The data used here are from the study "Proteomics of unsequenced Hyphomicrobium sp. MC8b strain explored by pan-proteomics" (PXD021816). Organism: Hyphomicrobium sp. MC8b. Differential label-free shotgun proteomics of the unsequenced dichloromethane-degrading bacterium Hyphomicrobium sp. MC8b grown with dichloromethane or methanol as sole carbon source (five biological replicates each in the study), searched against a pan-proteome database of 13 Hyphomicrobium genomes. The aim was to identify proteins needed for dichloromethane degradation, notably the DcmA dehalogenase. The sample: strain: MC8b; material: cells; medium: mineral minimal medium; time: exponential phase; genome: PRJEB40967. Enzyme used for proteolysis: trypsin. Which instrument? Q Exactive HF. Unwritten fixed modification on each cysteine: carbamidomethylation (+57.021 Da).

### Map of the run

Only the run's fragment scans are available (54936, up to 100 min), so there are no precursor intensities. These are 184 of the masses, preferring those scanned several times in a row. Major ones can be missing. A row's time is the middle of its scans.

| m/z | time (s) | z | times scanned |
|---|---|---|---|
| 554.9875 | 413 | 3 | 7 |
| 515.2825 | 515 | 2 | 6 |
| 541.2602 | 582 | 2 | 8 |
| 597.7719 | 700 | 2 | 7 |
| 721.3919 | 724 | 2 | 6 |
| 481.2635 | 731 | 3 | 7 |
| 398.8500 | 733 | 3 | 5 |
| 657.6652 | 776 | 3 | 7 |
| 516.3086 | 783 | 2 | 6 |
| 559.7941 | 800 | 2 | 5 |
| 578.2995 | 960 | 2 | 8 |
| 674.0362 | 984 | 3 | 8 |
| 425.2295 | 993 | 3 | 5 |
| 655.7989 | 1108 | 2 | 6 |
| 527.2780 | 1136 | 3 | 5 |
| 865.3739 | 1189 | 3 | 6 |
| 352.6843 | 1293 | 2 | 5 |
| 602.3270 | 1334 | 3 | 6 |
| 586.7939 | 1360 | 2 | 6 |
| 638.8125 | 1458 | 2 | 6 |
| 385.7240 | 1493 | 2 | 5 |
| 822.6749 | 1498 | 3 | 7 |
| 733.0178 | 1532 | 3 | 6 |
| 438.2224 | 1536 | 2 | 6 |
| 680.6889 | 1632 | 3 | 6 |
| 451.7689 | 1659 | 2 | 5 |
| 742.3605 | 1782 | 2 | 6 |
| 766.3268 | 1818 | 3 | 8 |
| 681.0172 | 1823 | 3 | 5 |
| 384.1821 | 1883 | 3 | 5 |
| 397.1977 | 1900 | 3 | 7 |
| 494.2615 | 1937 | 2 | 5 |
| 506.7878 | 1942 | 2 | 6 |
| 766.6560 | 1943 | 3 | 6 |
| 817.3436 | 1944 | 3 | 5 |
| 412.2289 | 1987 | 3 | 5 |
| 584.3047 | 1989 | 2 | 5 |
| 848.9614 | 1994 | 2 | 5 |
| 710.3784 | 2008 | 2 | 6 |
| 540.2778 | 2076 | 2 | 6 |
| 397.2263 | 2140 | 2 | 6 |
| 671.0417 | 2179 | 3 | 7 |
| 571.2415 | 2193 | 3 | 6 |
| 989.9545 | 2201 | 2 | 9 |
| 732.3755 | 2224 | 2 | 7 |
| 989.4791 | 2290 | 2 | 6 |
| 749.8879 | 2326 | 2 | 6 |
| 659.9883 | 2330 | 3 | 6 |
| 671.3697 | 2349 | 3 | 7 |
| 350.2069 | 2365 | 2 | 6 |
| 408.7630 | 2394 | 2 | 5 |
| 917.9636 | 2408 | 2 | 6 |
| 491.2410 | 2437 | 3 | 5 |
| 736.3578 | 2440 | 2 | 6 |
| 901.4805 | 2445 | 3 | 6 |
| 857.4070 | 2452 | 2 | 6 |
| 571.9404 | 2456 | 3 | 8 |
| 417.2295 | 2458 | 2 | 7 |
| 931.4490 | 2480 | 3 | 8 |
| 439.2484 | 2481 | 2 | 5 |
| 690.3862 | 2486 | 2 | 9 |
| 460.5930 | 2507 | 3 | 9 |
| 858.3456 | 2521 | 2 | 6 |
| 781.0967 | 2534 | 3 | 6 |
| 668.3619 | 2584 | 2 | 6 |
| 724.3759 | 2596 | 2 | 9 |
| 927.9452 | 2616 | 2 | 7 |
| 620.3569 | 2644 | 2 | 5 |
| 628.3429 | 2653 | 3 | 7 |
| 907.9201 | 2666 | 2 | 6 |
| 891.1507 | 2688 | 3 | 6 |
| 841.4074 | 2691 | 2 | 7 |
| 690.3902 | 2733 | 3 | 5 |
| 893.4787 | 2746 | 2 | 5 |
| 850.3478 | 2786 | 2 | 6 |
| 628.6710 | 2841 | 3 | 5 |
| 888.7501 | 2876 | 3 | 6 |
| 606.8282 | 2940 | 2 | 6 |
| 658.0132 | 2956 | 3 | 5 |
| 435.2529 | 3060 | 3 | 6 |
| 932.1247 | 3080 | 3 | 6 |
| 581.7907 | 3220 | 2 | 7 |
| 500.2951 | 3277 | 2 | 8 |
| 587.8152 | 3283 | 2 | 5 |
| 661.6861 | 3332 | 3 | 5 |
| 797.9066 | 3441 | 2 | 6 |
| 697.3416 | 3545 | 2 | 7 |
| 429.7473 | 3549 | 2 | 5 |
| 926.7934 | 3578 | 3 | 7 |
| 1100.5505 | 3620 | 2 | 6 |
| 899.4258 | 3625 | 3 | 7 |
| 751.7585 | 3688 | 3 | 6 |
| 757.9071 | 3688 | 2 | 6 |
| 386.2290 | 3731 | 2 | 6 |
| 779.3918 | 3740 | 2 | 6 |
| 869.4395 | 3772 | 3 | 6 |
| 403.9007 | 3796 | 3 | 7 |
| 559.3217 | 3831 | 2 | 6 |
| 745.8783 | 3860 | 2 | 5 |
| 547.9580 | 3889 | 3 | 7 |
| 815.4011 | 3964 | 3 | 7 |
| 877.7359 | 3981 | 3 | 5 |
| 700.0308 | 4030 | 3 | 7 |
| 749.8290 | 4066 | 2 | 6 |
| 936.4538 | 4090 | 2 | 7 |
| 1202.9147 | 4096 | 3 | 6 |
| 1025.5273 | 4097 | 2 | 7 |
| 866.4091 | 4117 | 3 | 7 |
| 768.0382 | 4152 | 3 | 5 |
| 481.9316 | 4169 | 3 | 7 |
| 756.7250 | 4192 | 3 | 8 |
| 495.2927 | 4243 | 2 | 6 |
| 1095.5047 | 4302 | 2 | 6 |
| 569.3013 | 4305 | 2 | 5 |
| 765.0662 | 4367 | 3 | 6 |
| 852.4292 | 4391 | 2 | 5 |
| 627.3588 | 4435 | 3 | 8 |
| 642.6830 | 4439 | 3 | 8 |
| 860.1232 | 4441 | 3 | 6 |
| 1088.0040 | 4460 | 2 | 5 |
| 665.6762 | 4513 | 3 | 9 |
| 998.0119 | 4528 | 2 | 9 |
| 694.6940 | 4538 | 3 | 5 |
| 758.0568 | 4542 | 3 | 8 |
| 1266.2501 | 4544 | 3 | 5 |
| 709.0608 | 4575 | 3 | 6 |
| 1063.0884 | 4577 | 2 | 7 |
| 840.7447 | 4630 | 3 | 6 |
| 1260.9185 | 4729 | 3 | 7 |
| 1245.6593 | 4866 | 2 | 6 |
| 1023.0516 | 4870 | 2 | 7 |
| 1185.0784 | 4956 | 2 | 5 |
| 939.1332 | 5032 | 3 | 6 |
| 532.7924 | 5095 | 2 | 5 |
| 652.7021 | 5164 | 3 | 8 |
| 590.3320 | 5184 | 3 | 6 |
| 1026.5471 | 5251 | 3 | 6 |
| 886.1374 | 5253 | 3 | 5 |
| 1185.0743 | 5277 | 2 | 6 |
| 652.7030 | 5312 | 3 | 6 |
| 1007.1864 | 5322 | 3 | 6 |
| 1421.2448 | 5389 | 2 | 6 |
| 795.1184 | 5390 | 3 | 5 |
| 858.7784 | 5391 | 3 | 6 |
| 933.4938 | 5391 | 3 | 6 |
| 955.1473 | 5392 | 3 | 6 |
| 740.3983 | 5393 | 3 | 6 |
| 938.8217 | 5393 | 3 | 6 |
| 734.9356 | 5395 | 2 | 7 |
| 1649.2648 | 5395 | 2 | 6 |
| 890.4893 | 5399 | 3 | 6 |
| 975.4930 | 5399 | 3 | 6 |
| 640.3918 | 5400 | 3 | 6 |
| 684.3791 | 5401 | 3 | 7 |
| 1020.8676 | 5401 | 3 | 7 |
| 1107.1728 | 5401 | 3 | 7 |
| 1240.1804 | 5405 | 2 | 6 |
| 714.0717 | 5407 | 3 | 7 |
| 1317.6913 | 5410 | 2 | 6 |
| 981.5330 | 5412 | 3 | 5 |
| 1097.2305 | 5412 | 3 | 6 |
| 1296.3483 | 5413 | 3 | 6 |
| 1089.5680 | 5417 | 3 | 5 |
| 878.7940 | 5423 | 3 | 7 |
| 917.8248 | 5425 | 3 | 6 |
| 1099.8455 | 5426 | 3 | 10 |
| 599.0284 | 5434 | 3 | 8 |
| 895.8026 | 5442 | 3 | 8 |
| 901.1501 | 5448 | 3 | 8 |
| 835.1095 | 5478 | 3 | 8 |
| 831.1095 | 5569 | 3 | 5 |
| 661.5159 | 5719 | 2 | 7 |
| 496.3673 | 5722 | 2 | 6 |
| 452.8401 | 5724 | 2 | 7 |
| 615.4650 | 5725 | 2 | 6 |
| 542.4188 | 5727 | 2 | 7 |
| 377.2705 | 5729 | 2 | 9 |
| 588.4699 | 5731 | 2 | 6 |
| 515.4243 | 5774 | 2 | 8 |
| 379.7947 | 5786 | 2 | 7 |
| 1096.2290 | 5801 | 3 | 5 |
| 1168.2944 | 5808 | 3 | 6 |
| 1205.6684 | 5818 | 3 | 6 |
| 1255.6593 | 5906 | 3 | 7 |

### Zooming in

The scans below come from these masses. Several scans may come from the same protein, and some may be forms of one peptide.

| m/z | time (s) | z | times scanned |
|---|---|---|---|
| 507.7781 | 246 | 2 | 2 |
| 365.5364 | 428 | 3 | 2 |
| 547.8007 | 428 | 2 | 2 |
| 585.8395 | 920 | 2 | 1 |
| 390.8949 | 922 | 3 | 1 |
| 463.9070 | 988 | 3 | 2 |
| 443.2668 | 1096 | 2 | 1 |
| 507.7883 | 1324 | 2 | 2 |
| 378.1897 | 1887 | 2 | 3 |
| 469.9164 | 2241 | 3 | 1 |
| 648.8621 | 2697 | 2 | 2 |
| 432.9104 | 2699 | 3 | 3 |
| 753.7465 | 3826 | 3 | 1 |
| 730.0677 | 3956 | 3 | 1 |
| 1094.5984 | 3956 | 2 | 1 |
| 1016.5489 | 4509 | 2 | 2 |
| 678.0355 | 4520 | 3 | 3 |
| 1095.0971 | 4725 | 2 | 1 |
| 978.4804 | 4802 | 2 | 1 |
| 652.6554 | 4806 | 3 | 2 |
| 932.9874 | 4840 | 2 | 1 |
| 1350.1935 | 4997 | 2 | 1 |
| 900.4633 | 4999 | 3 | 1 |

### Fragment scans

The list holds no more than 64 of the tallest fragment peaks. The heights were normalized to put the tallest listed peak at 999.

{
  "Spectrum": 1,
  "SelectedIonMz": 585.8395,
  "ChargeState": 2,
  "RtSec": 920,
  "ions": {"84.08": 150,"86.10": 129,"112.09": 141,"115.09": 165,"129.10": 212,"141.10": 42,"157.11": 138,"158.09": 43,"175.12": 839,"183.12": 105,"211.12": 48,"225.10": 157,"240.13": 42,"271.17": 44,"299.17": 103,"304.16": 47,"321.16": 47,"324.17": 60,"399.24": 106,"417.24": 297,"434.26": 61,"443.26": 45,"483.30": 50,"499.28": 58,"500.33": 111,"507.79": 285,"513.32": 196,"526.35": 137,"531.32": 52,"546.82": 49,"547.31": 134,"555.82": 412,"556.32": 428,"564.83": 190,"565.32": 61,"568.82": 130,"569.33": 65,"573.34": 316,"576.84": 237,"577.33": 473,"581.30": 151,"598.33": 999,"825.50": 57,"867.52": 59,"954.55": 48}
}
Labelled peaks: y1 +R 175.12; y2 +E 304.16; y4 +IR 573.34; y9^2+ 507.79; b5 483.30; b6 +D 598.33; b8 +IR 867.52; b8^2+ 434.26; y1-H2O 157.11; y1-NH3 158.09; y4-NH3 556.32; y9-NH3^2+ 499.28; b2-NH3 211.12; b6-NH3 581.30; prec-H2O^2+ 576.84; prec-NH3^2+ 577.33; IRE internal 399.24; imm. L/I 86.10; imm. R-NH3 112.09
Putative peptide: RAALADIRER
ID confidence: 0.98
Source protein: a variant or close relative of Phosphoenolpyruvate carboxylase (SAMN04488557_3110, A0A1I7NRU6, Hyphomicrobium facile)

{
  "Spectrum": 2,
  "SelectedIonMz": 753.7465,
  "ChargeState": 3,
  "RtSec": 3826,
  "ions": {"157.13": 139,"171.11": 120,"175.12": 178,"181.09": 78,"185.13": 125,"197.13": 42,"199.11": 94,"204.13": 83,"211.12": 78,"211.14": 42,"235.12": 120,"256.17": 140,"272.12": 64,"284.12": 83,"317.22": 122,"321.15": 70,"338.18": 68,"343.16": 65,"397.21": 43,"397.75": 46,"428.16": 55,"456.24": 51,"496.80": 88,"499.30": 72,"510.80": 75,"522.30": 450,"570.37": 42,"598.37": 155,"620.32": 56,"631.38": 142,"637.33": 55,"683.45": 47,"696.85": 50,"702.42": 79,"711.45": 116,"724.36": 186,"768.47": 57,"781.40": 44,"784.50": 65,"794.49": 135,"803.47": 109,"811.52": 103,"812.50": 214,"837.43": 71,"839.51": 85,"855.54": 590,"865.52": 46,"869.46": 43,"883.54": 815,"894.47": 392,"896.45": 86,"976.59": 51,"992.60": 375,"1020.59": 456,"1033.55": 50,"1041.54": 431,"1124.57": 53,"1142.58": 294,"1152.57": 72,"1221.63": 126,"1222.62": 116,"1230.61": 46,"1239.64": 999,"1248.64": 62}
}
Labelled peaks: y1 +R 175.12; y2 +Y 338.18; y4 +AL 522.30; y5 +D 637.33; y6 +S 724.36; y8 +GL 894.47; y9 +F 1041.54; y10 +T 1142.58; y11 +P 1239.64; y11^2+ 620.32; b5 499.30; b6 +V 598.37; b7 +L 711.45; b8 +T 812.50; b9 +A 883.54; b10 +H 1020.59; b10^2+ 510.80; b17^2+ 869.46; y2-NH3 321.15; y10-H2O 1124.57; y11-H2O 1221.63; y11-NH3 1222.62; b2-NH3 211.12; b8-H2O 794.49; b8-H2O^2+ 397.75; b9-H2O 865.52; a6 570.37; a7 683.45; a8 784.50; a9 855.54; a10 992.60; AL-CO internal 157.13; GI internal 171.11; AL internal 185.13; PT internal 199.11; HP internal 235.12
Putative peptide: ARTGIVLTAHPTFGLSDALYR
ID confidence: 0.99
Source protein: Phosphoenolpyruvate carboxylase (SAMN04488557_3110, A0A1I7NRU6, Hyphomicrobium facile)

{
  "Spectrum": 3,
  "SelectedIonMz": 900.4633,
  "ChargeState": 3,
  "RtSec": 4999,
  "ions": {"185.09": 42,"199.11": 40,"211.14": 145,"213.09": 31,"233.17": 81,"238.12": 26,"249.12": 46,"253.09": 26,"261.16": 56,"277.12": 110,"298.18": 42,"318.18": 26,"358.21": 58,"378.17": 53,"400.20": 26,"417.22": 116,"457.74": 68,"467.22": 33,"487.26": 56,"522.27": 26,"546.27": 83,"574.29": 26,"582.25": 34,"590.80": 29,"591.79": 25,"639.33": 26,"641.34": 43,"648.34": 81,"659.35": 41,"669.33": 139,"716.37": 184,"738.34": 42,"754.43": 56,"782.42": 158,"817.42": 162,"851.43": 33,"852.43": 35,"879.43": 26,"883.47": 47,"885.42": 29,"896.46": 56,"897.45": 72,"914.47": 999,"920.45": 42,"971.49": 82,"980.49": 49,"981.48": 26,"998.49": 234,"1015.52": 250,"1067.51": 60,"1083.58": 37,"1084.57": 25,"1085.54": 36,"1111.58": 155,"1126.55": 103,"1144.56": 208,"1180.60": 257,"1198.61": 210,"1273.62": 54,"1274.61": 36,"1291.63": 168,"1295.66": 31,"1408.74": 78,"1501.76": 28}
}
Labelled peaks: none
Putative peptide: unknown

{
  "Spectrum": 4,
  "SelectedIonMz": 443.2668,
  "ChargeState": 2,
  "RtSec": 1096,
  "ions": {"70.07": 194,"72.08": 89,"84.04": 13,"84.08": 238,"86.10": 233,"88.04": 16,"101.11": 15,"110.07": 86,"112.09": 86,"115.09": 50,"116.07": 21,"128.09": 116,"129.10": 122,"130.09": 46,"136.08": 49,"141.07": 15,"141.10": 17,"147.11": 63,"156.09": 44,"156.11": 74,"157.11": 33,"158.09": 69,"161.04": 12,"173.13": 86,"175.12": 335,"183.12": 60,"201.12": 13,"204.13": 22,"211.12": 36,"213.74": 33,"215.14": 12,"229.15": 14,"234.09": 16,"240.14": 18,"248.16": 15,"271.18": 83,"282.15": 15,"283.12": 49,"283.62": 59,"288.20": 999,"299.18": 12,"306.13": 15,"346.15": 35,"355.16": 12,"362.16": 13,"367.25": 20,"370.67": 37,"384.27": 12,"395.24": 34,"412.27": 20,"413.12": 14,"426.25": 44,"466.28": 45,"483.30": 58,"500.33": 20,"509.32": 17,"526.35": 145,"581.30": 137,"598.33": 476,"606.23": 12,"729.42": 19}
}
Relative to scan 1, this peptide measures about 285.15 Da lighter. Shared peaks include scan 1's b5, b6 and y1. Moved by the same mass: scan 1's y4 to 288.20 (y2 here).
Labelled peaks: y1 +R 175.12; y2 +I 288.20; y7 729.42; b3 +RAA 299.18; b4 +L 412.27; b5 +A 483.30; b6 +D 598.33; y1-H2O 157.11; y1-NH3 158.09; y2-NH3 271.18; b2-NH3 211.12; b3-NH3 282.15; b4-NH3 395.24; b5-NH3 466.28; b6-NH3 581.30; a4 384.27; imm. L/I 86.10; imm. D 88.04; imm. R-NH3 112.09
Putative peptide: RAALADIR
ID confidence: 0.99
Source protein: a variant or close relative of Phosphoenolpyruvate carboxylase (SAMN04488557_3110, A0A1I7NRU6, Hyphomicrobium facile)

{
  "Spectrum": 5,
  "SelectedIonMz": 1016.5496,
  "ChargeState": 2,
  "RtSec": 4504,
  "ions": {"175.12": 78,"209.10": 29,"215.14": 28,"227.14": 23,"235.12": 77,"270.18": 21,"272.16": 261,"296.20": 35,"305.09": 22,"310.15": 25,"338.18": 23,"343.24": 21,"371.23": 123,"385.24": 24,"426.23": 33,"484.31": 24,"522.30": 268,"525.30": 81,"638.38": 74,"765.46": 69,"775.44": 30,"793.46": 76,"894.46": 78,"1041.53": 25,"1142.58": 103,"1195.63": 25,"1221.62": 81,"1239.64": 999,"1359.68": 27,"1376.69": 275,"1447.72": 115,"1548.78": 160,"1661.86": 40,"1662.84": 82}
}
Against scan 2, this peptide measures about 227.13 Da lighter. The peaks in common include that scan's y1, y2, y4, y8, y9, y10 and y11. Moved by the same mass: that scan's b5 to 272.16 (b3 here), b6 to 371.23 (b4 here), b7 to 484.31 (b5 here), b10 to 793.46 (b8 here).
Labelled peaks: y1 +R 175.12; y2 +Y 338.18; y4 +AL 522.30; y8 894.46; y9 +F 1041.53; y10 +T 1142.58; y11 +P 1239.64; y12 +H 1376.69; y13 +A 1447.72; y14 +T 1548.78; y15 +L 1661.86; b3 +TGI 272.16; b4 +V 371.23; b5 +L 484.31; b8 +TAH 793.46; b12 1195.63; y11-H2O 1221.62; y12-NH3 1359.68; b7-H2O 638.38; b8-H2O 775.44; a4 343.24; a8 765.46; AH internal 209.10; LT internal 215.14; HP internal 235.12; GIV internal 270.18; TAH internal 310.15
Putative peptide: TGIVLTAHPTFGLSDALYR
ID confidence: 0.99
Source protein: Phosphoenolpyruvate carboxylase (SAMN04488557_3110, A0A1I7NRU6, Hyphomicrobium facile)

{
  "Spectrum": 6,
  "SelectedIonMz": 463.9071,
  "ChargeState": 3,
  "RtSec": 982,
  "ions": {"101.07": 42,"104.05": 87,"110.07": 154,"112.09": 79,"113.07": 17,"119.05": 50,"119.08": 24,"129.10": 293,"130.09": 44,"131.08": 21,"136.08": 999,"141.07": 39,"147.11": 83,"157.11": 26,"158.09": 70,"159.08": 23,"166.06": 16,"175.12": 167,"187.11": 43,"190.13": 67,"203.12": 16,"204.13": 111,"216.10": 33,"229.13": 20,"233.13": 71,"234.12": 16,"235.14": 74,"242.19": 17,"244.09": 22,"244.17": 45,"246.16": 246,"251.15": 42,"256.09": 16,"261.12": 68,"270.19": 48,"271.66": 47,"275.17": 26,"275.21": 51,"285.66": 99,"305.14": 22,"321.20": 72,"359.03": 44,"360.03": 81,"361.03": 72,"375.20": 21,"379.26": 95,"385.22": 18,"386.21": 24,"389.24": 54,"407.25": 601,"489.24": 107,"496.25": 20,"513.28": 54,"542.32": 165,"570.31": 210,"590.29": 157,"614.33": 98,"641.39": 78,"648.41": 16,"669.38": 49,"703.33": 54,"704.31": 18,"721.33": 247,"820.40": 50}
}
Labelled peaks: y1 +R 175.12; y2 +A 246.16; y3 +E 375.20; y4 +N 489.24; y5 +T 590.29; y6 +M 721.33; y7 +V 820.40; b2 +RL 270.19; b3 +H 407.25; b3^2+ 204.13; b4 +Y 570.31; b4^2+ 285.66; b5 +V 669.38; y1-H2O 157.11; y1-NH3 158.09; y2-NH3 229.13; b3-H2O 389.24; a3 379.26; a4 542.32; a5 641.39; TN internal 216.10; NE internal 244.09; LH internal 251.15; LHYV internal 513.28; imm. M 104.05; imm. H 110.07; imm. R-NH3 112.09; imm. Y 136.08
Putative peptide: RLHYVMTNEAR
ID confidence: 0.99
Source protein: Phosphoenolpyruvate carboxylase (SAMN04488557_3110, A0A1I7NRU6, Hyphomicrobium facile)

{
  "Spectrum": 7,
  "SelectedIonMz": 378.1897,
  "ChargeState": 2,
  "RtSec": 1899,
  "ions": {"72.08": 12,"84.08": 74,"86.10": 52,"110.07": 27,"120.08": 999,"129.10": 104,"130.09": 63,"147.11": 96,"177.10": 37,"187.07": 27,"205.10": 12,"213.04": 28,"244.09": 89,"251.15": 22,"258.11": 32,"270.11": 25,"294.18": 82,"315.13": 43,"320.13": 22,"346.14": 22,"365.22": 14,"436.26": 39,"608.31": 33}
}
Labelled peaks: y1 +K 147.11; y2 +F 294.18; y3 +A 365.22; y4 +A 436.26; y6 +GD 608.31; b2 +FG 205.10; b3 +D 320.13; y1-H2O 129.10; y1-NH3 130.09; a2 177.10; DA internal 187.07; GDA internal 244.09; DAA internal 258.11; GDAA internal 315.13; imm. K-NH3 84.08; imm. F 120.08
Putative peptide: FGDAAFK
ID confidence: 0.99
Source protein: Phosphoenolpyruvate carboxylase (SAMN04488557_3110, A0A1I7NRU6, Hyphomicrobium facile)

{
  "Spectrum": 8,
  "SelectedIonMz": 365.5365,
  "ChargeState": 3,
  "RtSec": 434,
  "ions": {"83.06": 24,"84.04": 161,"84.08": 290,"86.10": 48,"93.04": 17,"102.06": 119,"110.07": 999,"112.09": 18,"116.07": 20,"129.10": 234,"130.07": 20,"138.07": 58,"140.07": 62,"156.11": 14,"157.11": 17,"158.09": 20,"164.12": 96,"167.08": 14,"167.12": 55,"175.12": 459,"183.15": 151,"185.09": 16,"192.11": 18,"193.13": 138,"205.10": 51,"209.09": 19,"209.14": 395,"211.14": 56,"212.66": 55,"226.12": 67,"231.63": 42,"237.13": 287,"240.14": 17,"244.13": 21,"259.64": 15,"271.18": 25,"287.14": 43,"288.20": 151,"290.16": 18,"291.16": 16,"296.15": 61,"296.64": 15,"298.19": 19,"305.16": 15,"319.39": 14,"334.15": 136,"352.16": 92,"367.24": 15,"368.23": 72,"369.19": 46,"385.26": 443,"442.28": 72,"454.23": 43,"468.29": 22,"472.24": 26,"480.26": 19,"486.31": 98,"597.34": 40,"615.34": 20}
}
Labelled peaks: y1 +R 175.12; y2 +I 288.20; y3 +P 385.26; y3^2+ 193.13; y4 +T 486.31; y5 +E 615.34; b2 +HV 237.13; b3 +D 352.16; b4 +K 480.26; b5^2+ +E 305.16; y1-H2O 157.11; y1-NH3 158.09; y2-NH3 271.18; y3-H2O 367.24; y3-NH3 368.23; y4-H2O 468.29; y5-H2O 597.34; b3-H2O 334.15; b4-H2O^2+ 231.63; b5-H2O^2+ 296.15; b5-NH3^2+ 296.64; a2 209.14; PI-CO internal 183.15; PI internal 211.14; DK internal 244.13; VDKE internal 472.24; imm. E-H2O 84.04; imm. K-NH3 84.08; imm. L/I 86.10; imm. E 102.06; imm. H 110.07; imm. R-NH3 112.09
Putative peptide: HVDKETPIR
ID confidence: 0.99
Source protein: Phosphoenolpyruvate carboxylase (SAMN04488557_3110, A0A1I7NRU6, Hyphomicrobium facile)

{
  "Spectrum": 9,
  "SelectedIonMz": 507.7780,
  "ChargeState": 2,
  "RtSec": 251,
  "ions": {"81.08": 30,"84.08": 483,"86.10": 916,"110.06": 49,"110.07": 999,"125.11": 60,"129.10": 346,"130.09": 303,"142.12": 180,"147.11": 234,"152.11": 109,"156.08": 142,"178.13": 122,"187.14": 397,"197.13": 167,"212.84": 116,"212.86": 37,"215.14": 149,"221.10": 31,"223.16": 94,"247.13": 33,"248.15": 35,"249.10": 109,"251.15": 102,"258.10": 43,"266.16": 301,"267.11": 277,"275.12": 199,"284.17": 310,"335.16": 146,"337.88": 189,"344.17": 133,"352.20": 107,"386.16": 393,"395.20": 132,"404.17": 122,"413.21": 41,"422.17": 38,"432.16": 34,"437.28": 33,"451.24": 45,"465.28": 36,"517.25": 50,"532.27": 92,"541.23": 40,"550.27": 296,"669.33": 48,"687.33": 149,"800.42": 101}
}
Labelled peaks: y1 +K 147.11; y2 +H 284.17; y3 +E 413.21; y4 +H 550.27; y5 +H 687.33; y5^2+ 344.17; y6 +L 800.42; y7^2+ +T 451.24; b2 +LT 215.14; b4 +LH 465.28; y1-H2O 129.10; y1-NH3 130.09; y2-H2O 266.16; y3-H2O 395.20; y4-H2O 532.27; y5-H2O 669.33; y5-H2O^2+ 335.16; b2-H2O 197.13; a2 187.14; LH-CO internal 223.16; HH-CO internal 247.13; HE-H2O internal 249.10; LH internal 251.15; HE internal 267.11; HH internal 275.12; TLH internal 352.20; HHE-H2O internal 386.16; HHE internal 404.17; LHHE internal 517.25; HHEH internal 541.23; imm. K-NH3 84.08; imm. L/I 86.10; imm. H 110.07
Putative peptide: LTLHHEHK
ID confidence: 0.99
Source protein: a variant or close relative of Phosphoenolpyruvate carboxylase (SAMN04488557_3110, A0A1I7NRU6, Hyphomicrobium facile)

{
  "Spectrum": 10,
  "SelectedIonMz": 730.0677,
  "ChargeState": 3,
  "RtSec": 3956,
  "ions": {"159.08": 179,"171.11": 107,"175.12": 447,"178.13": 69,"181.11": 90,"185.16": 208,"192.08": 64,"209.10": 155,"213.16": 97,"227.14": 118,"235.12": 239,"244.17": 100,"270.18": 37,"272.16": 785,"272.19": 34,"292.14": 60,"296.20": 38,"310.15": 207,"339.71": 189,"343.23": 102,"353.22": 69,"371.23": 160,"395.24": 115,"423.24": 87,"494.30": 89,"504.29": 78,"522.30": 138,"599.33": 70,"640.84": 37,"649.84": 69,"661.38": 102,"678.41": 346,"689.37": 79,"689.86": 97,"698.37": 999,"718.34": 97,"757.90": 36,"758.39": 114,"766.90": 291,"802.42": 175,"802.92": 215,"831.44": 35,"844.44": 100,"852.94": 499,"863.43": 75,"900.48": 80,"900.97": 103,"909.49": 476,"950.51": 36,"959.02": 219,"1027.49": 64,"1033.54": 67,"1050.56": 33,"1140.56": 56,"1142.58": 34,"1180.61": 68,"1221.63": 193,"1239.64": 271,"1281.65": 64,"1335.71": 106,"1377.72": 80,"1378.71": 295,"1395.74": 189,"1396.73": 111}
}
Against scan 5, this peptide measures about 156.10 Da heavier. The peaks in common include scan 5's b3, b4 and y1. Shifted by that mass: scan 5's y4 to 678.41 (y5 here), y8 to 1050.56 (y9 here).
Labelled peaks: y1 +R 175.12; y5 678.41; y5^2+ 339.71; y9 1050.56; y10^2+ +F 599.33; y11^2+ +T 649.84; y13^2+ +HP 766.90; y14^2+ +A 802.42; y15^2+ +T 852.94; y16^2+ +L 909.49; y17^2+ +V 959.02; b2 +TG 159.08; b3 +I 272.16; b4 +V 371.23; y5-NH3 661.38; y7-NH3 863.43; y9-NH3 1033.54; y10-NH3 1180.61; y11-NH3 1281.65; y11-H2O^2+ 640.84; y12-H2O 1377.72; y12-NH3 1378.71; y12-NH3^2+ 689.86; y13-H2O^2+ 757.90; y13-NH3^2+ 758.39; y15-NH3^2+ 844.44; y16-H2O^2+ 900.48; y16-NH3^2+ 900.97; y17-NH3^2+ 950.51; b4-H2O 353.22; a3 244.17; a4 343.23; GI internal 171.11; AH-CO internal 181.11; IV-CO internal 185.16; AH internal 209.10; IV internal 213.16; HP internal 235.12; GIV internal 270.18; TAH-H2O internal 292.14; TAH internal 310.15; LTAH internal 423.24; ALYR internal 504.29; y14^2+ M+1 802.92
Putative peptide: TGIVLTAHPTFGLSDALYRR
ID confidence: 0.99
Source protein: Phosphoenolpyruvate carboxylase (SAMN04488557_3110, A0A1I7NRU6, Hyphomicrobium facile)

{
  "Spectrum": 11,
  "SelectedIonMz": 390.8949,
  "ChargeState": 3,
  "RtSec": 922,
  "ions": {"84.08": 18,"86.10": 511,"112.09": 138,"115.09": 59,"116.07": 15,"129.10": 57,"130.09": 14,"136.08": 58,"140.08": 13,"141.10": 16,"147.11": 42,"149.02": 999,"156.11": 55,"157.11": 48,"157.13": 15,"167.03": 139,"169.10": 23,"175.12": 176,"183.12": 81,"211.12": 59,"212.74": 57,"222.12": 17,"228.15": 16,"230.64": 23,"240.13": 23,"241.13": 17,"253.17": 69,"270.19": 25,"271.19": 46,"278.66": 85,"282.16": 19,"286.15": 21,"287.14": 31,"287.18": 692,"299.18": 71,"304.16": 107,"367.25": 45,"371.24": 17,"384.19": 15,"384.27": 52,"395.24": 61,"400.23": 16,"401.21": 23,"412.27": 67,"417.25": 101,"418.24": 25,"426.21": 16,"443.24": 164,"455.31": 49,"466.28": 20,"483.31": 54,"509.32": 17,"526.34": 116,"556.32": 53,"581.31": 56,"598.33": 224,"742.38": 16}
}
The same neutral mass as scan 1, at another charge and at about the same time. Shared peaks include scan 1's b5, b6, y1 and y2.
Labelled peaks: y1 +R 175.12; y2 +E 304.16; y3^2+ +R 230.64; y4^2+ +I 287.18; b2 +RA 228.15; b3 +A 299.18; b4 +L 412.27; b5 +A 483.31; b6 +D 598.33; y1-H2O 157.11; y2-H2O 286.15; y3-NH3 443.24; y3-NH3^2+ 222.12; y4-NH3 556.32; y4-NH3^2+ 278.66; y6-NH3 742.38; b2-NH3 211.12; b3-NH3 282.16; b4-NH3 395.24; b5-NH3 466.28; b6-NH3 581.31; a3 271.19; a4 384.27; a5 455.31; IR internal 270.19; imm. L/I 86.10; imm. R-NH3 112.09
Putative peptide: RAALADIRER
ID confidence: 0.99
Source protein: a variant or close relative of Phosphoenolpyruvate carboxylase (SAMN04488557_3110, A0A1I7NRU6, Hyphomicrobium facile)

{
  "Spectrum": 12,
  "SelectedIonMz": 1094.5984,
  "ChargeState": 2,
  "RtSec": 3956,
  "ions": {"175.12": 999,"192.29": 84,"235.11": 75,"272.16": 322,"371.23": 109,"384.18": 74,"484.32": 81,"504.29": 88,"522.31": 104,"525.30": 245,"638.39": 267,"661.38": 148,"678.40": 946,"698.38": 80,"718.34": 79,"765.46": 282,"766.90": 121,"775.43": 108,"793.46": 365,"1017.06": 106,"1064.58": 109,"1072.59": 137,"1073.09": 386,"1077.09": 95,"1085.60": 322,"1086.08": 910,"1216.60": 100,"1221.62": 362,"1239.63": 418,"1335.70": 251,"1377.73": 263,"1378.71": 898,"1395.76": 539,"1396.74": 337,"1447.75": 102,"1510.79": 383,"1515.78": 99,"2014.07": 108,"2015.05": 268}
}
Same neutral mass as scan 10, in a different charge state and at about the same time. Shared peaks include that scan's b3, b4, y1, y5 and y13^2+.
Labelled peaks: y1 +R 175.12; y5 678.40; y13^2+ 766.90; b3 +TGI 272.16; b4 +V 371.23; b5 +L 484.32; b8 +TAH 793.46; b14 1395.76; b14^2+ 698.38; b15 +D 1510.79; b19 2014.07; y5-NH3 661.38; y12-NH3 1378.71; y13-NH3 1515.78; b7-H2O 638.39; a8 765.46; prec-H2O^2+ 1085.60; prec-NH3^2+ 1086.08; ALYR internal 504.29
Putative peptide: TGIVLTAHPTFGLSDALYRR
ID confidence: 0.90
Source protein: Phosphoenolpyruvate carboxylase (SAMN04488557_3110, A0A1I7NRU6, Hyphomicrobium facile)

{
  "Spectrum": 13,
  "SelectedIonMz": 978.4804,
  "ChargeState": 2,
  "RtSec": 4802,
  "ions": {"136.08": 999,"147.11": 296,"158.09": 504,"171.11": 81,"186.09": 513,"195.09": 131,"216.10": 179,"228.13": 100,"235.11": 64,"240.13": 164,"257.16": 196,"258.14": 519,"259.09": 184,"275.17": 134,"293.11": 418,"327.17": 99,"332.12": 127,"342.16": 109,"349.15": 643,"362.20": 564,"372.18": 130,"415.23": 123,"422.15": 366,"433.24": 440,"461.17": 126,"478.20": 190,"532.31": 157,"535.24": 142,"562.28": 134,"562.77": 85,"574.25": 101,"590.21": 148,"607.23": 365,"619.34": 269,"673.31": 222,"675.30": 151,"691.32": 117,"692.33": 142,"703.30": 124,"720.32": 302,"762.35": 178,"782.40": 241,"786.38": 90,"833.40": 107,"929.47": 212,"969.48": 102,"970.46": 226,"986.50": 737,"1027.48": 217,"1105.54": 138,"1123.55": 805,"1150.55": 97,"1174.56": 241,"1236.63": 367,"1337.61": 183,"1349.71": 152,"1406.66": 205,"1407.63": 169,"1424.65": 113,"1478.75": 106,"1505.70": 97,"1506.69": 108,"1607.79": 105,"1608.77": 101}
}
Labelled peaks: y1 +K 147.11; y2 +Q 275.17; y3 +S 362.20; y4 +A 433.24; y5 +V 532.31; y6 +S 619.34; y7 +Y 782.40; y8 +F 929.47; y9 +G 986.50; y10 +H 1123.55; y10^2+ 562.28; y11 +L 1236.63; y12 +L 1349.71; y13 +E 1478.75; y14 +E 1607.79; b2 +NA 186.09; b3 +Y 349.15; b4 +E 478.20; b5 +E 607.23; b6 +L 720.32; b7 +L 833.40; b8 +H 970.46; b9 +G 1027.48; b10 +F 1174.56; b11 +Y 1337.61; b12 +S 1424.65; b13^2+ +V 762.35; y2-H2O 257.16; y2-NH3 258.14; y4-H2O 415.23; y10-H2O 1105.54; b3-NH3 332.12; b4-NH3 461.17; b5-NH3 590.21; b6-NH3 703.30; b12-H2O 1406.66; b12-NH3 1407.63; b13-H2O 1505.70; b13-NH3 1506.69; a2 158.09; a6 692.33; prec-H2O^2+ 969.48; VA internal 171.11; HG internal 195.09; SQ internal 216.10; AY internal 235.11; EE internal 259.09; YE internal 293.11; HGF internal 342.16; EEL internal 372.18; YEE internal 422.15; YEEL internal 535.24; imm. Y 136.08
Putative peptide: NAYEELLHGFYSVASQK
ID confidence: 0.99
Source protein: Phosphoenolpyruvate carboxylase (SAMN04488557_3110, A0A1I7NRU6, Hyphomicrobium facile)

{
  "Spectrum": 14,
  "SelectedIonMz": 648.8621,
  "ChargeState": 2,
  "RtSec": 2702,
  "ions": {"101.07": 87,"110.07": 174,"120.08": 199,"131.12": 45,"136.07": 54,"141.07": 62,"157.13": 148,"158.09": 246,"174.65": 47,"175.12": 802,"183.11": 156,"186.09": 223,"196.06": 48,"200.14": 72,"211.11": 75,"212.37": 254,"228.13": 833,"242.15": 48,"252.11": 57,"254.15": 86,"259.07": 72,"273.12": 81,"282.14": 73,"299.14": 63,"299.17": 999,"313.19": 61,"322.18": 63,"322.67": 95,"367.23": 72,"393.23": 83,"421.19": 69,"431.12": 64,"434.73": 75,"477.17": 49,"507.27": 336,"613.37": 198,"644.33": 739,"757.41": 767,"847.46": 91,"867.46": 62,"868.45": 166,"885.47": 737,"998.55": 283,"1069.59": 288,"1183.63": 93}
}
Labelled peaks: y1 +R 175.12; y2 +F 322.18; y3 +A 393.23; y4 +N 507.27; y5 +H 644.33; y5^2+ 322.67; y6 +L 757.41; y7 +Q 885.47; y8 +L 998.55; y9 +A 1069.59; y10 +N 1183.63; b2 +IN 228.13; b3 +A 299.17; y1-NH3 158.09; y7-NH3 868.45; y7-NH3^2+ 434.73; b2-NH3 211.11; b3-NH3 282.14; a2 200.14; NA internal 186.09; LQ internal 242.15; HN internal 252.11; ALQ internal 313.19; imm. Q 101.07; imm. H 110.07; imm. F 120.08
Putative peptide: INALQLHNAFR
ID confidence: 0.99
Source protein: Phosphoenolpyruvate carboxylase (SAMN04488557_3110, A0A1I7NRU6, Hyphomicrobium facile)

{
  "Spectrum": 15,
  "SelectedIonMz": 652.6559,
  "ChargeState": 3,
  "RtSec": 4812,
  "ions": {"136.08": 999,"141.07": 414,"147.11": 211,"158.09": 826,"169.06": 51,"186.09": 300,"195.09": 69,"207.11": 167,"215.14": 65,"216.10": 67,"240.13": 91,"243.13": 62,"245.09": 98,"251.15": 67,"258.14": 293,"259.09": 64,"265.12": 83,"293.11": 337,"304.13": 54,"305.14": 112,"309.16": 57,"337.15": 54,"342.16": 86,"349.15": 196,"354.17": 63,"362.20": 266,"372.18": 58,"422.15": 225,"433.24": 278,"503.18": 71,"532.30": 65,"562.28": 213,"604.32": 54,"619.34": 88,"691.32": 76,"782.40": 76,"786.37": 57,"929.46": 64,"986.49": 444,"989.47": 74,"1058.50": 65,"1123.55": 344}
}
The same neutral mass as scan 13, in a different charge state and at about the same time. Shared peaks include that scan's y4, y5, y6, y7, y8, y9, y10 and y10^2+.
Labelled peaks: y1 +K 147.11; y3 +SQ 362.20; y4 +A 433.24; y5 +V 532.30; y6 +S 619.34; y7 +Y 782.40; y8 +F 929.46; y9 +G 986.49; y10 +H 1123.55; y10^2+ 562.28; b2 +NA 186.09; b3 +Y 349.15; y2-NH3 258.14; b2-NH3 169.06; a2 158.09; HG internal 195.09; EL-CO internal 215.14; SQ internal 216.10; EL internal 243.13; LH internal 251.15; EE internal 259.09; YE-CO internal 265.12; YE internal 293.11; HGF internal 342.16; EEL-H2O internal 354.17; EEL internal 372.18; YEE internal 422.15; imm. Y 136.08
Putative peptide: NAYEELLHGFYSVASQK
ID confidence: 0.99
Source protein: Phosphoenolpyruvate carboxylase (SAMN04488557_3110, A0A1I7NRU6, Hyphomicrobium facile)

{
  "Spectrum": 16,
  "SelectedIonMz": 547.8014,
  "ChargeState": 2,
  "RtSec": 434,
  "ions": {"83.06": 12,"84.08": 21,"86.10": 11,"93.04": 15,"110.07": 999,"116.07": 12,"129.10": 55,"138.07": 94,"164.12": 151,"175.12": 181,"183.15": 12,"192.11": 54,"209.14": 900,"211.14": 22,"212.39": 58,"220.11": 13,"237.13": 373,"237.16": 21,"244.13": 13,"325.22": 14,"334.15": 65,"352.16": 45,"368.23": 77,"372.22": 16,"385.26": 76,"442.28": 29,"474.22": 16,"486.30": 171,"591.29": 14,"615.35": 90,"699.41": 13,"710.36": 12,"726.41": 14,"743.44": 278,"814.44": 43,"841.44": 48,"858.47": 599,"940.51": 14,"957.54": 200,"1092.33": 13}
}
The same neutral mass as scan 8, at another charge and at about the same time. The peaks in common include scan 8's b2, b3, y1, y3, y4 and y5.
Labelled peaks: y1 +R 175.12; y3 +PI 385.26; y4 +T 486.30; y5 +E 615.35; y6 +K 743.44; y6^2+ 372.22; y7 +D 858.47; y8 +V 957.54; b2 +HV 237.13; b3 +D 352.16; y3-NH3 368.23; y6-NH3 726.41; y7-NH3 841.44; y8-NH3 940.51; b3-H2O 334.15; b5-H2O 591.29; a2 209.14; PI-CO internal 183.15; PI internal 211.14; DKET internal 474.22; imm. K-NH3 84.08; imm. L/I 86.10; imm. H 110.07
Putative peptide: HVDKETPIR
ID confidence: 0.99
Source protein: Phosphoenolpyruvate carboxylase (SAMN04488557_3110, A0A1I7NRU6, Hyphomicrobium facile)

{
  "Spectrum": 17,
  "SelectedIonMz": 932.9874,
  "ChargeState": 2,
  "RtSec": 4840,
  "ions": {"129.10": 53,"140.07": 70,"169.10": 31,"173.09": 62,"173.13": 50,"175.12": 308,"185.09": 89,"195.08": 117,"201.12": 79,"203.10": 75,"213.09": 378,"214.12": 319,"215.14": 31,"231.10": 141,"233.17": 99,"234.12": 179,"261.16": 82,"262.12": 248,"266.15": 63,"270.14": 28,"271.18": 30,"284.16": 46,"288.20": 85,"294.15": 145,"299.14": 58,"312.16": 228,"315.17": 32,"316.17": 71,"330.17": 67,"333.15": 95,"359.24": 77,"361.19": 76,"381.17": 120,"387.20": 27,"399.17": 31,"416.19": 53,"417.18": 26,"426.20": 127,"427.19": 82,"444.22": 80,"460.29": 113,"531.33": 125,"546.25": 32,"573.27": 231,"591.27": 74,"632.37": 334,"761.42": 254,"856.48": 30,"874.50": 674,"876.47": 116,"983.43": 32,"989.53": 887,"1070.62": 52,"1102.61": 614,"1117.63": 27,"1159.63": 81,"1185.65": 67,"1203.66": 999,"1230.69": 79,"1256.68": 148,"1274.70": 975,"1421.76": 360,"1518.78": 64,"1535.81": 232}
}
Labelled peaks: y1 +R 175.12; y2 +I 288.20; y3 +A 359.24; y4 +T 460.29; y5 +A 531.33; y6 +T 632.37; y7 +E 761.42; y8 +L 874.50; y9 +D 989.53; y10 +L 1102.61; y11 +T 1203.66; y12 +A 1274.70; y13 +F 1421.76; y14 +N 1535.81; b2 +ET 231.10; b3 +V 330.17; b5 +NF 591.27; y2-NH3 271.18; y8-H2O 856.48; y11-H2O 1185.65; y12-H2O 1256.68; y14-NH3 1518.78; b2-H2O 213.09; b3-H2O 312.16; b4-H2O 426.20; b5-H2O 573.27; a2 203.10; AT internal 173.09; TV-CO internal 173.13; TV internal 201.12; VN internal 214.12; TL internal 215.14; NF-CO internal 234.12; NF internal 262.12; TVN internal 315.17; VNF internal 361.19
Putative peptide: ETVNFATLDLETATAIR
ID confidence: 0.99
Source protein: Phosphoenolpyruvate carboxylase (SAMN04488557_3110, A0A1I7NRU6, Hyphomicrobium facile)

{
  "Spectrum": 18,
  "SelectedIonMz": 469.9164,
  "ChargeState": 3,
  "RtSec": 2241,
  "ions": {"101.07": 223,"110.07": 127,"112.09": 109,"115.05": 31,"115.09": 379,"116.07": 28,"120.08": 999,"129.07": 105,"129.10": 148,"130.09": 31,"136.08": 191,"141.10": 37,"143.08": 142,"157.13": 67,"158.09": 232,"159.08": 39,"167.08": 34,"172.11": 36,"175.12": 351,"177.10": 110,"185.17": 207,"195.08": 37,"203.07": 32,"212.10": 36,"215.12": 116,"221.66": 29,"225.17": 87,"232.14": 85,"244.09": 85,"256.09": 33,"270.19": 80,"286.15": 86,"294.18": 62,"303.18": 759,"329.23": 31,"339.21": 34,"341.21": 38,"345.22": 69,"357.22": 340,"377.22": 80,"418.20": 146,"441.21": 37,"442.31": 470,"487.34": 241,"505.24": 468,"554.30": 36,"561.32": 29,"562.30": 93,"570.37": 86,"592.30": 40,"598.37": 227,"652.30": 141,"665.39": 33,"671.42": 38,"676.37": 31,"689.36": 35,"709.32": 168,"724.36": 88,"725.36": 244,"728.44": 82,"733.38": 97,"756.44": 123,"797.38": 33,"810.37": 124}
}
Labelled peaks: y1 +R 175.12; y2 +G 232.14; y3 +A 303.18; y4 +D 418.20; y5 +S 505.24; y6 +F 652.30; y7 +G 709.32; y8 +T 810.37; b2 +RL 270.19; b3 +S 357.22; b5 +IQ 598.37; b7 +TG 756.44; y1-NH3 158.09; y2-NH3 215.12; y3-NH3 286.15; b3-H2O 339.21; b6-H2O^2+ 341.21; a3 329.23; a5 570.37; a7 728.44; AG internal 129.07; TG internal 159.08; SD internal 203.07; DAG internal 244.09; imm. Q 101.07; imm. R-NH3 112.09; imm. F 120.08
Putative peptide: RLSIQTGFSDAGR
ID confidence: 0.99
Source protein: Phosphoenolpyruvate carboxylase (SAMN04488557_3110, A0A1I7NRU6, Hyphomicrobium facile)

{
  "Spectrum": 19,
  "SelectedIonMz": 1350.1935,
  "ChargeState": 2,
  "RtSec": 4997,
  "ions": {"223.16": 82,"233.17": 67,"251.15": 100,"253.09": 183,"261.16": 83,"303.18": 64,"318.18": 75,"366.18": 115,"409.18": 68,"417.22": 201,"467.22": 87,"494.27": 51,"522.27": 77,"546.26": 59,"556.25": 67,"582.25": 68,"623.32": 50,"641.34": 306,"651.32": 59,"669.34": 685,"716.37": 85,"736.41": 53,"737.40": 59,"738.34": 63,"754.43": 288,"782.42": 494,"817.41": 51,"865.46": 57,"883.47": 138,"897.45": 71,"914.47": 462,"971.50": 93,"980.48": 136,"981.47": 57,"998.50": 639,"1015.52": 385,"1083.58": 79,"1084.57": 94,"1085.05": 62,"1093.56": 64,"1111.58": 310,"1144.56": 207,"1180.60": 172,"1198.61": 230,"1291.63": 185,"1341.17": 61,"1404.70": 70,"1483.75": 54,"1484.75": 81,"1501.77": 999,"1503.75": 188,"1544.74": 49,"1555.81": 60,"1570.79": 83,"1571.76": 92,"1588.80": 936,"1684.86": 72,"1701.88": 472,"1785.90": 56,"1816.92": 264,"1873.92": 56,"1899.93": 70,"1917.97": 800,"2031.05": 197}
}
Labelled peaks: none
Putative peptide: no peptide assigned

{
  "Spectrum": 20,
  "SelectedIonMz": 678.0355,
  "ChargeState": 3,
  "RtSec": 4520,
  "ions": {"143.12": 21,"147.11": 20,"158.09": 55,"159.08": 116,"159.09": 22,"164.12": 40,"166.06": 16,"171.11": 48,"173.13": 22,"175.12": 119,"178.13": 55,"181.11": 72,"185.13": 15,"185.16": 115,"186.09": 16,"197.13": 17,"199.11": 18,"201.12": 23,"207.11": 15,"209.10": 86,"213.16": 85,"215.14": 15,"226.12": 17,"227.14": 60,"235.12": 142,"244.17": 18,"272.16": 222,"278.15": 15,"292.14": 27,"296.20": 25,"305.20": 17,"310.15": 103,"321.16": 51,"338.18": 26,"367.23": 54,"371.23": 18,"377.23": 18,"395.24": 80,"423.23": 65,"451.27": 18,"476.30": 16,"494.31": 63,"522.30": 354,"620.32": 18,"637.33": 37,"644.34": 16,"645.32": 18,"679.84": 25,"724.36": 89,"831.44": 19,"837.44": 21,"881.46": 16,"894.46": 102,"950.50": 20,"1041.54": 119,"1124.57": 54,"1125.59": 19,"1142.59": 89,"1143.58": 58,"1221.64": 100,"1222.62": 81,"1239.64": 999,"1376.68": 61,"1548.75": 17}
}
Same neutral mass as scan 5, in a different charge state and at about the same time. The peaks in common include scan 5's y2, y4, y8, y9, y10, y11, y12 and y14.
Labelled peaks: y1 +R 175.12; y2 +Y 338.18; y3 +L 451.27; y4 +A 522.30; y5 +D 637.33; y6 +S 724.36; y7 +L 837.44; y8 +G 894.46; y9 +F 1041.54; y10 +T 1142.59; y11 +P 1239.64; y11^2+ 620.32; y12 +H 1376.68; y14 +TA 1548.75; y15^2+ +L 831.44; b2 +TG 159.08; b3 +I 272.16; b4 +V 371.23; y1-NH3 158.09; y2-NH3 321.16; y10-H2O 1124.57; y11-H2O 1221.64; y11-NH3 1222.62; y12-H2O^2+ 679.84; a3 244.17; GI-CO internal 143.12; GI internal 171.11; LS-CO internal 173.13; AH-CO internal 181.11; IV-CO internal 185.16; LT-H2O internal 197.13; PT internal 199.11; LS internal 201.12; AH internal 209.10; IV internal 213.16; LT internal 215.14; HP internal 235.12; TAH-H2O internal 292.14; TAH internal 310.15; LTAH internal 423.23
Putative peptide: TGIVLTAHPTFGLSDALYR
ID confidence: 0.99
Source protein: Phosphoenolpyruvate carboxylase (SAMN04488557_3110, A0A1I7NRU6, Hyphomicrobium facile)

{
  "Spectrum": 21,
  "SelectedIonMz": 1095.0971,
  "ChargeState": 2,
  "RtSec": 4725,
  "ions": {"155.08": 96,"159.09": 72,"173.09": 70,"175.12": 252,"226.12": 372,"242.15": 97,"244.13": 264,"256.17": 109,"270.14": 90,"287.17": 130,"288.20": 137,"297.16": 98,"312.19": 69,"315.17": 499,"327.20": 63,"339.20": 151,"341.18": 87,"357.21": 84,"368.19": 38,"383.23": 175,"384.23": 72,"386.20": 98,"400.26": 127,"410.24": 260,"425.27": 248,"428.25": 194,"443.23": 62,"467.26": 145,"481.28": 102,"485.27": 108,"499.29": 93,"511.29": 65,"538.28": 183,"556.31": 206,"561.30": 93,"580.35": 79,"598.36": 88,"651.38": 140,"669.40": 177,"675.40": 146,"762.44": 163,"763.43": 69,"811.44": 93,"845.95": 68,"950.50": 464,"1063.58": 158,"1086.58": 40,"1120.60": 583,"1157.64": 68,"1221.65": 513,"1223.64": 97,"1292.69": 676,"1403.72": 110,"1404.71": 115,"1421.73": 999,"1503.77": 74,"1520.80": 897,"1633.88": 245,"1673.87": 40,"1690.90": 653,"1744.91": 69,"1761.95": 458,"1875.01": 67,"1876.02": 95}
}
Labelled peaks: y1 +R 175.12; y2 +L 288.20; y3 +H 425.27; y5 +HI 675.40; y6 +S 762.44; y8 +GM 950.50; y9 +L 1063.58; y10 +G 1120.60; y11 +T 1221.65; y12 +A 1292.69; y13 +E 1421.73; y14 +V 1520.80; y15 +L 1633.88; y16 +G 1690.90; y16^2+ 845.95; y17 +A 1761.95; y18 +L 1875.01; b2 +AT 173.09; b3 +A 244.13; b4 +A 315.17; b5 +L 428.25; b6 +A 499.29; b7 +G 556.31; b8 +L 669.40; y13-H2O 1403.72; y13-NH3 1404.71; y14-NH3 1503.77; y16-NH3 1673.87; y17-NH3 1744.91; b2-H2O 155.08; b3-H2O 226.12; b4-H2O 297.16; b5-H2O 410.24; b6-H2O 481.28; b8-H2O 651.38; a4 287.17; a5 400.26; prec-NH3^2+ 1086.58; LAG internal 242.15; AAL internal 256.17; AALA internal 327.20; TAAL internal 357.21; y18 M+1 1876.02
Putative peptide: ATAALAGLVEATGLGMSHIHLR
ID confidence: 0.99
Source protein: Phosphoenolpyruvate carboxylase (SAMN04488557_3110, A0A1I7NRU6, Hyphomicrobium facile)

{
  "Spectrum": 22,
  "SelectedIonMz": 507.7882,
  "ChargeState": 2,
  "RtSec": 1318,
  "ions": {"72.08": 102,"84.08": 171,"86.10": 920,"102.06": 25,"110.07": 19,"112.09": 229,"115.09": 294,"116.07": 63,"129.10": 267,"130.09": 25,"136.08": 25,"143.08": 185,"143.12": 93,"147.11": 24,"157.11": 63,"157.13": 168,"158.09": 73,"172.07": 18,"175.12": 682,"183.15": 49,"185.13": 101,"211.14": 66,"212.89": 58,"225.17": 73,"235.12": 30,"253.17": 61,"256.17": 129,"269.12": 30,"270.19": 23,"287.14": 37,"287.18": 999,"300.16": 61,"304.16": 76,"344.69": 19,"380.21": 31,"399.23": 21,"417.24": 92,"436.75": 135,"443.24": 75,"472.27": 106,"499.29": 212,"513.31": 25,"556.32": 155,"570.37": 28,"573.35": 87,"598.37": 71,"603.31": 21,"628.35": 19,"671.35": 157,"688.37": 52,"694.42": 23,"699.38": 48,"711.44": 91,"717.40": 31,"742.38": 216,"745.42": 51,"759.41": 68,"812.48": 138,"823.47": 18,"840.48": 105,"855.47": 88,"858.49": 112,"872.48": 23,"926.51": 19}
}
Against scan 11, this peptide measures about 156.10 Da lighter. Recurring here: that scan's y1, y2 and y4^2+. Moved by the same mass: scan 11's b3 to 143.08 (b2 here), b4 to 256.17 (b3 here).
Labelled peaks: y1 +R 175.12; y2 +E 304.16; y4 +IR 573.35; y4^2+ 287.18; y5 +D 688.37; y5^2+ 344.69; y6 +A 759.41; y6^2+ 380.21; y7^2+ +L 436.75; y8^2+ +A 472.27; b2 +AA 143.08; b3 +L 256.17; y1-H2O 157.11; y1-NH3 158.09; y3-NH3 443.24; y4-NH3 556.32; y5-NH3 671.35; y6-NH3 742.38; y7-NH3 855.47; y8-NH3 926.51; a2 115.09; AL-CO internal 157.13; AL internal 185.13; IR internal 270.19; LAD internal 300.16; IRE internal 399.23; imm. L/I 86.10; imm. E 102.06; imm. R-NH3 112.09
Putative peptide: AALADIRER
ID confidence: 0.98
Source protein: a variant or close relative of Phosphoenolpyruvate carboxylase (SAMN04488557_3110, A0A1I7NRU6, Hyphomicrobium facile)

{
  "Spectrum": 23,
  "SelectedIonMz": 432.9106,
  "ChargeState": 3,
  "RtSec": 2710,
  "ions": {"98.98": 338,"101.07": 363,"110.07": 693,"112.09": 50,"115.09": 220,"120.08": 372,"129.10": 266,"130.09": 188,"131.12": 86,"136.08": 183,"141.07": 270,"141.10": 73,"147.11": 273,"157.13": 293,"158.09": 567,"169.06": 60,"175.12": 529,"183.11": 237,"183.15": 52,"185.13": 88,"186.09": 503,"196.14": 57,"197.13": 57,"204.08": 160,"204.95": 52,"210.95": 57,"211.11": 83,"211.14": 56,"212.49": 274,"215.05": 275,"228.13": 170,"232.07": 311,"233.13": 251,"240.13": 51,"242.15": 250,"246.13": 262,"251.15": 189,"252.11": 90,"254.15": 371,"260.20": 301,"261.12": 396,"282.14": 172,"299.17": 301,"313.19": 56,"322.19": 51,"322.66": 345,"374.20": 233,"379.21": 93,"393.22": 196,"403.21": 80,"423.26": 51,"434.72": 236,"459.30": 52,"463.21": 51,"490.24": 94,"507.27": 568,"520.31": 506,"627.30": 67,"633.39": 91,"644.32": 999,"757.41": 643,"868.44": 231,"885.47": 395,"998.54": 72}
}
The same neutral mass as scan 14, in a different charge state and at about the same time. Shared peaks include scan 14's y2, y3, y4, y5, y5^2+, y6, y7 and y8.
Labelled peaks: y1 +R 175.12; y2 +F 322.19; y3 +A 393.22; y4 +N 507.27; y5 +H 644.32; y5^2+ 322.66; y6 +L 757.41; y6^2+ 379.21; y7 +Q 885.47; y8 +L 998.54; b2 +IN 228.13; b3 +A 299.17; y1-NH3 158.09; y4-NH3 490.24; y5-NH3 627.30; y7-NH3 868.44; y7-NH3^2+ 434.72; b2-NH3 211.11; b3-NH3 282.14; AL-CO internal 157.13; AL internal 185.13; NA internal 186.09; LQ internal 242.15; LH internal 251.15; HN internal 252.11; ALQ internal 313.19; imm. Q 101.07; imm. H 110.07; imm. R-NH3 112.09; imm. F 120.08
Putative peptide: INALQLHNAFR
ID confidence: 0.99
Source protein: Phosphoenolpyruvate carboxylase (SAMN04488557_3110, A0A1I7NRU6, Hyphomicrobium facile)

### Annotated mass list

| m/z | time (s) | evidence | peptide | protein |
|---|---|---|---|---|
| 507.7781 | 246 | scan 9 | LTLHHEHK | a variant or close relative of Phosphoenolpyruvate carboxylase (A0A1I7NRU6) |
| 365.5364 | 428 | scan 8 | HVDKETPIR | Phosphoenolpyruvate carboxylase (A0A1I7NRU6) |
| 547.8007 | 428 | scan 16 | HVDKETPIR | Phosphoenolpyruvate carboxylase (A0A1I7NRU6) |
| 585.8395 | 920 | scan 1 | RAALADIRER | a variant or close relative of Phosphoenolpyruvate carboxylase (A0A1I7NRU6) |
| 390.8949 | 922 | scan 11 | RAALADIRER | a variant or close relative of Phosphoenolpyruvate carboxylase (A0A1I7NRU6) |
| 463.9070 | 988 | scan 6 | RLHYVMTNEAR | Phosphoenolpyruvate carboxylase (A0A1I7NRU6) |
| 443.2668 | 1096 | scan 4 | RAALADIR | a variant or close relative of Phosphoenolpyruvate carboxylase (A0A1I7NRU6) |
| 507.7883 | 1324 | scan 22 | AALADIRER | a variant or close relative of Phosphoenolpyruvate carboxylase (A0A1I7NRU6) |
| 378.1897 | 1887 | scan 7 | FGDAAFK | Phosphoenolpyruvate carboxylase (A0A1I7NRU6) |
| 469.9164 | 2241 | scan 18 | RLSIQTGFSDAGR | Phosphoenolpyruvate carboxylase (A0A1I7NRU6) |
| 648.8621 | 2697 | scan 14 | INALQLHNAFR | Phosphoenolpyruvate carboxylase (A0A1I7NRU6) |
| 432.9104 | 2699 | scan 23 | INALQLHNAFR | Phosphoenolpyruvate carboxylase (A0A1I7NRU6) |
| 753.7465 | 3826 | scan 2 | ARTGIVLTAHPTFGLSDALYR | Phosphoenolpyruvate carboxylase (A0A1I7NRU6) |
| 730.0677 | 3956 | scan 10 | TGIVLTAHPTFGLSDALYRR | Phosphoenolpyruvate carboxylase (A0A1I7NRU6) |
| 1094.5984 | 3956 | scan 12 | TGIVLTAHPTFGLSDALYRR | Phosphoenolpyruvate carboxylase (A0A1I7NRU6) |
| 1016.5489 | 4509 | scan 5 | TGIVLTAHPTFGLSDALYR | Phosphoenolpyruvate carboxylase (A0A1I7NRU6) |
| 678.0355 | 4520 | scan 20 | TGIVLTAHPTFGLSDALYR | Phosphoenolpyruvate carboxylase (A0A1I7NRU6) |
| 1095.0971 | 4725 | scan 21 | ATAALAGLVEATGLGMSHIHLR | Phosphoenolpyruvate carboxylase (A0A1I7NRU6) |
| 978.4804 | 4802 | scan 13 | NAYEELLHGFYSVASQK | Phosphoenolpyruvate carboxylase (A0A1I7NRU6) |
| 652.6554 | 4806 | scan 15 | NAYEELLHGFYSVASQK | Phosphoenolpyruvate carboxylase (A0A1I7NRU6) |
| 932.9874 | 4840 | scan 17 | ETVNFATLDLETATAIR | Phosphoenolpyruvate carboxylase (A0A1I7NRU6) |
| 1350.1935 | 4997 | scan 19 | no label | - |
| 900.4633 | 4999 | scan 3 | no label | - |

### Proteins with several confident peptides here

- Scans 1, 2, 4, 5, 6, 7, 8, 9, 10, 11, 12, 13, 14, 15, 16, 17, 18, 20, 21, 22 and 23: 15 peptides of Phosphoenolpyruvate carboxylase (SAMN04488557_3110, A0A1I7NRU6, Hyphomicrobium facile) or of its close relatives.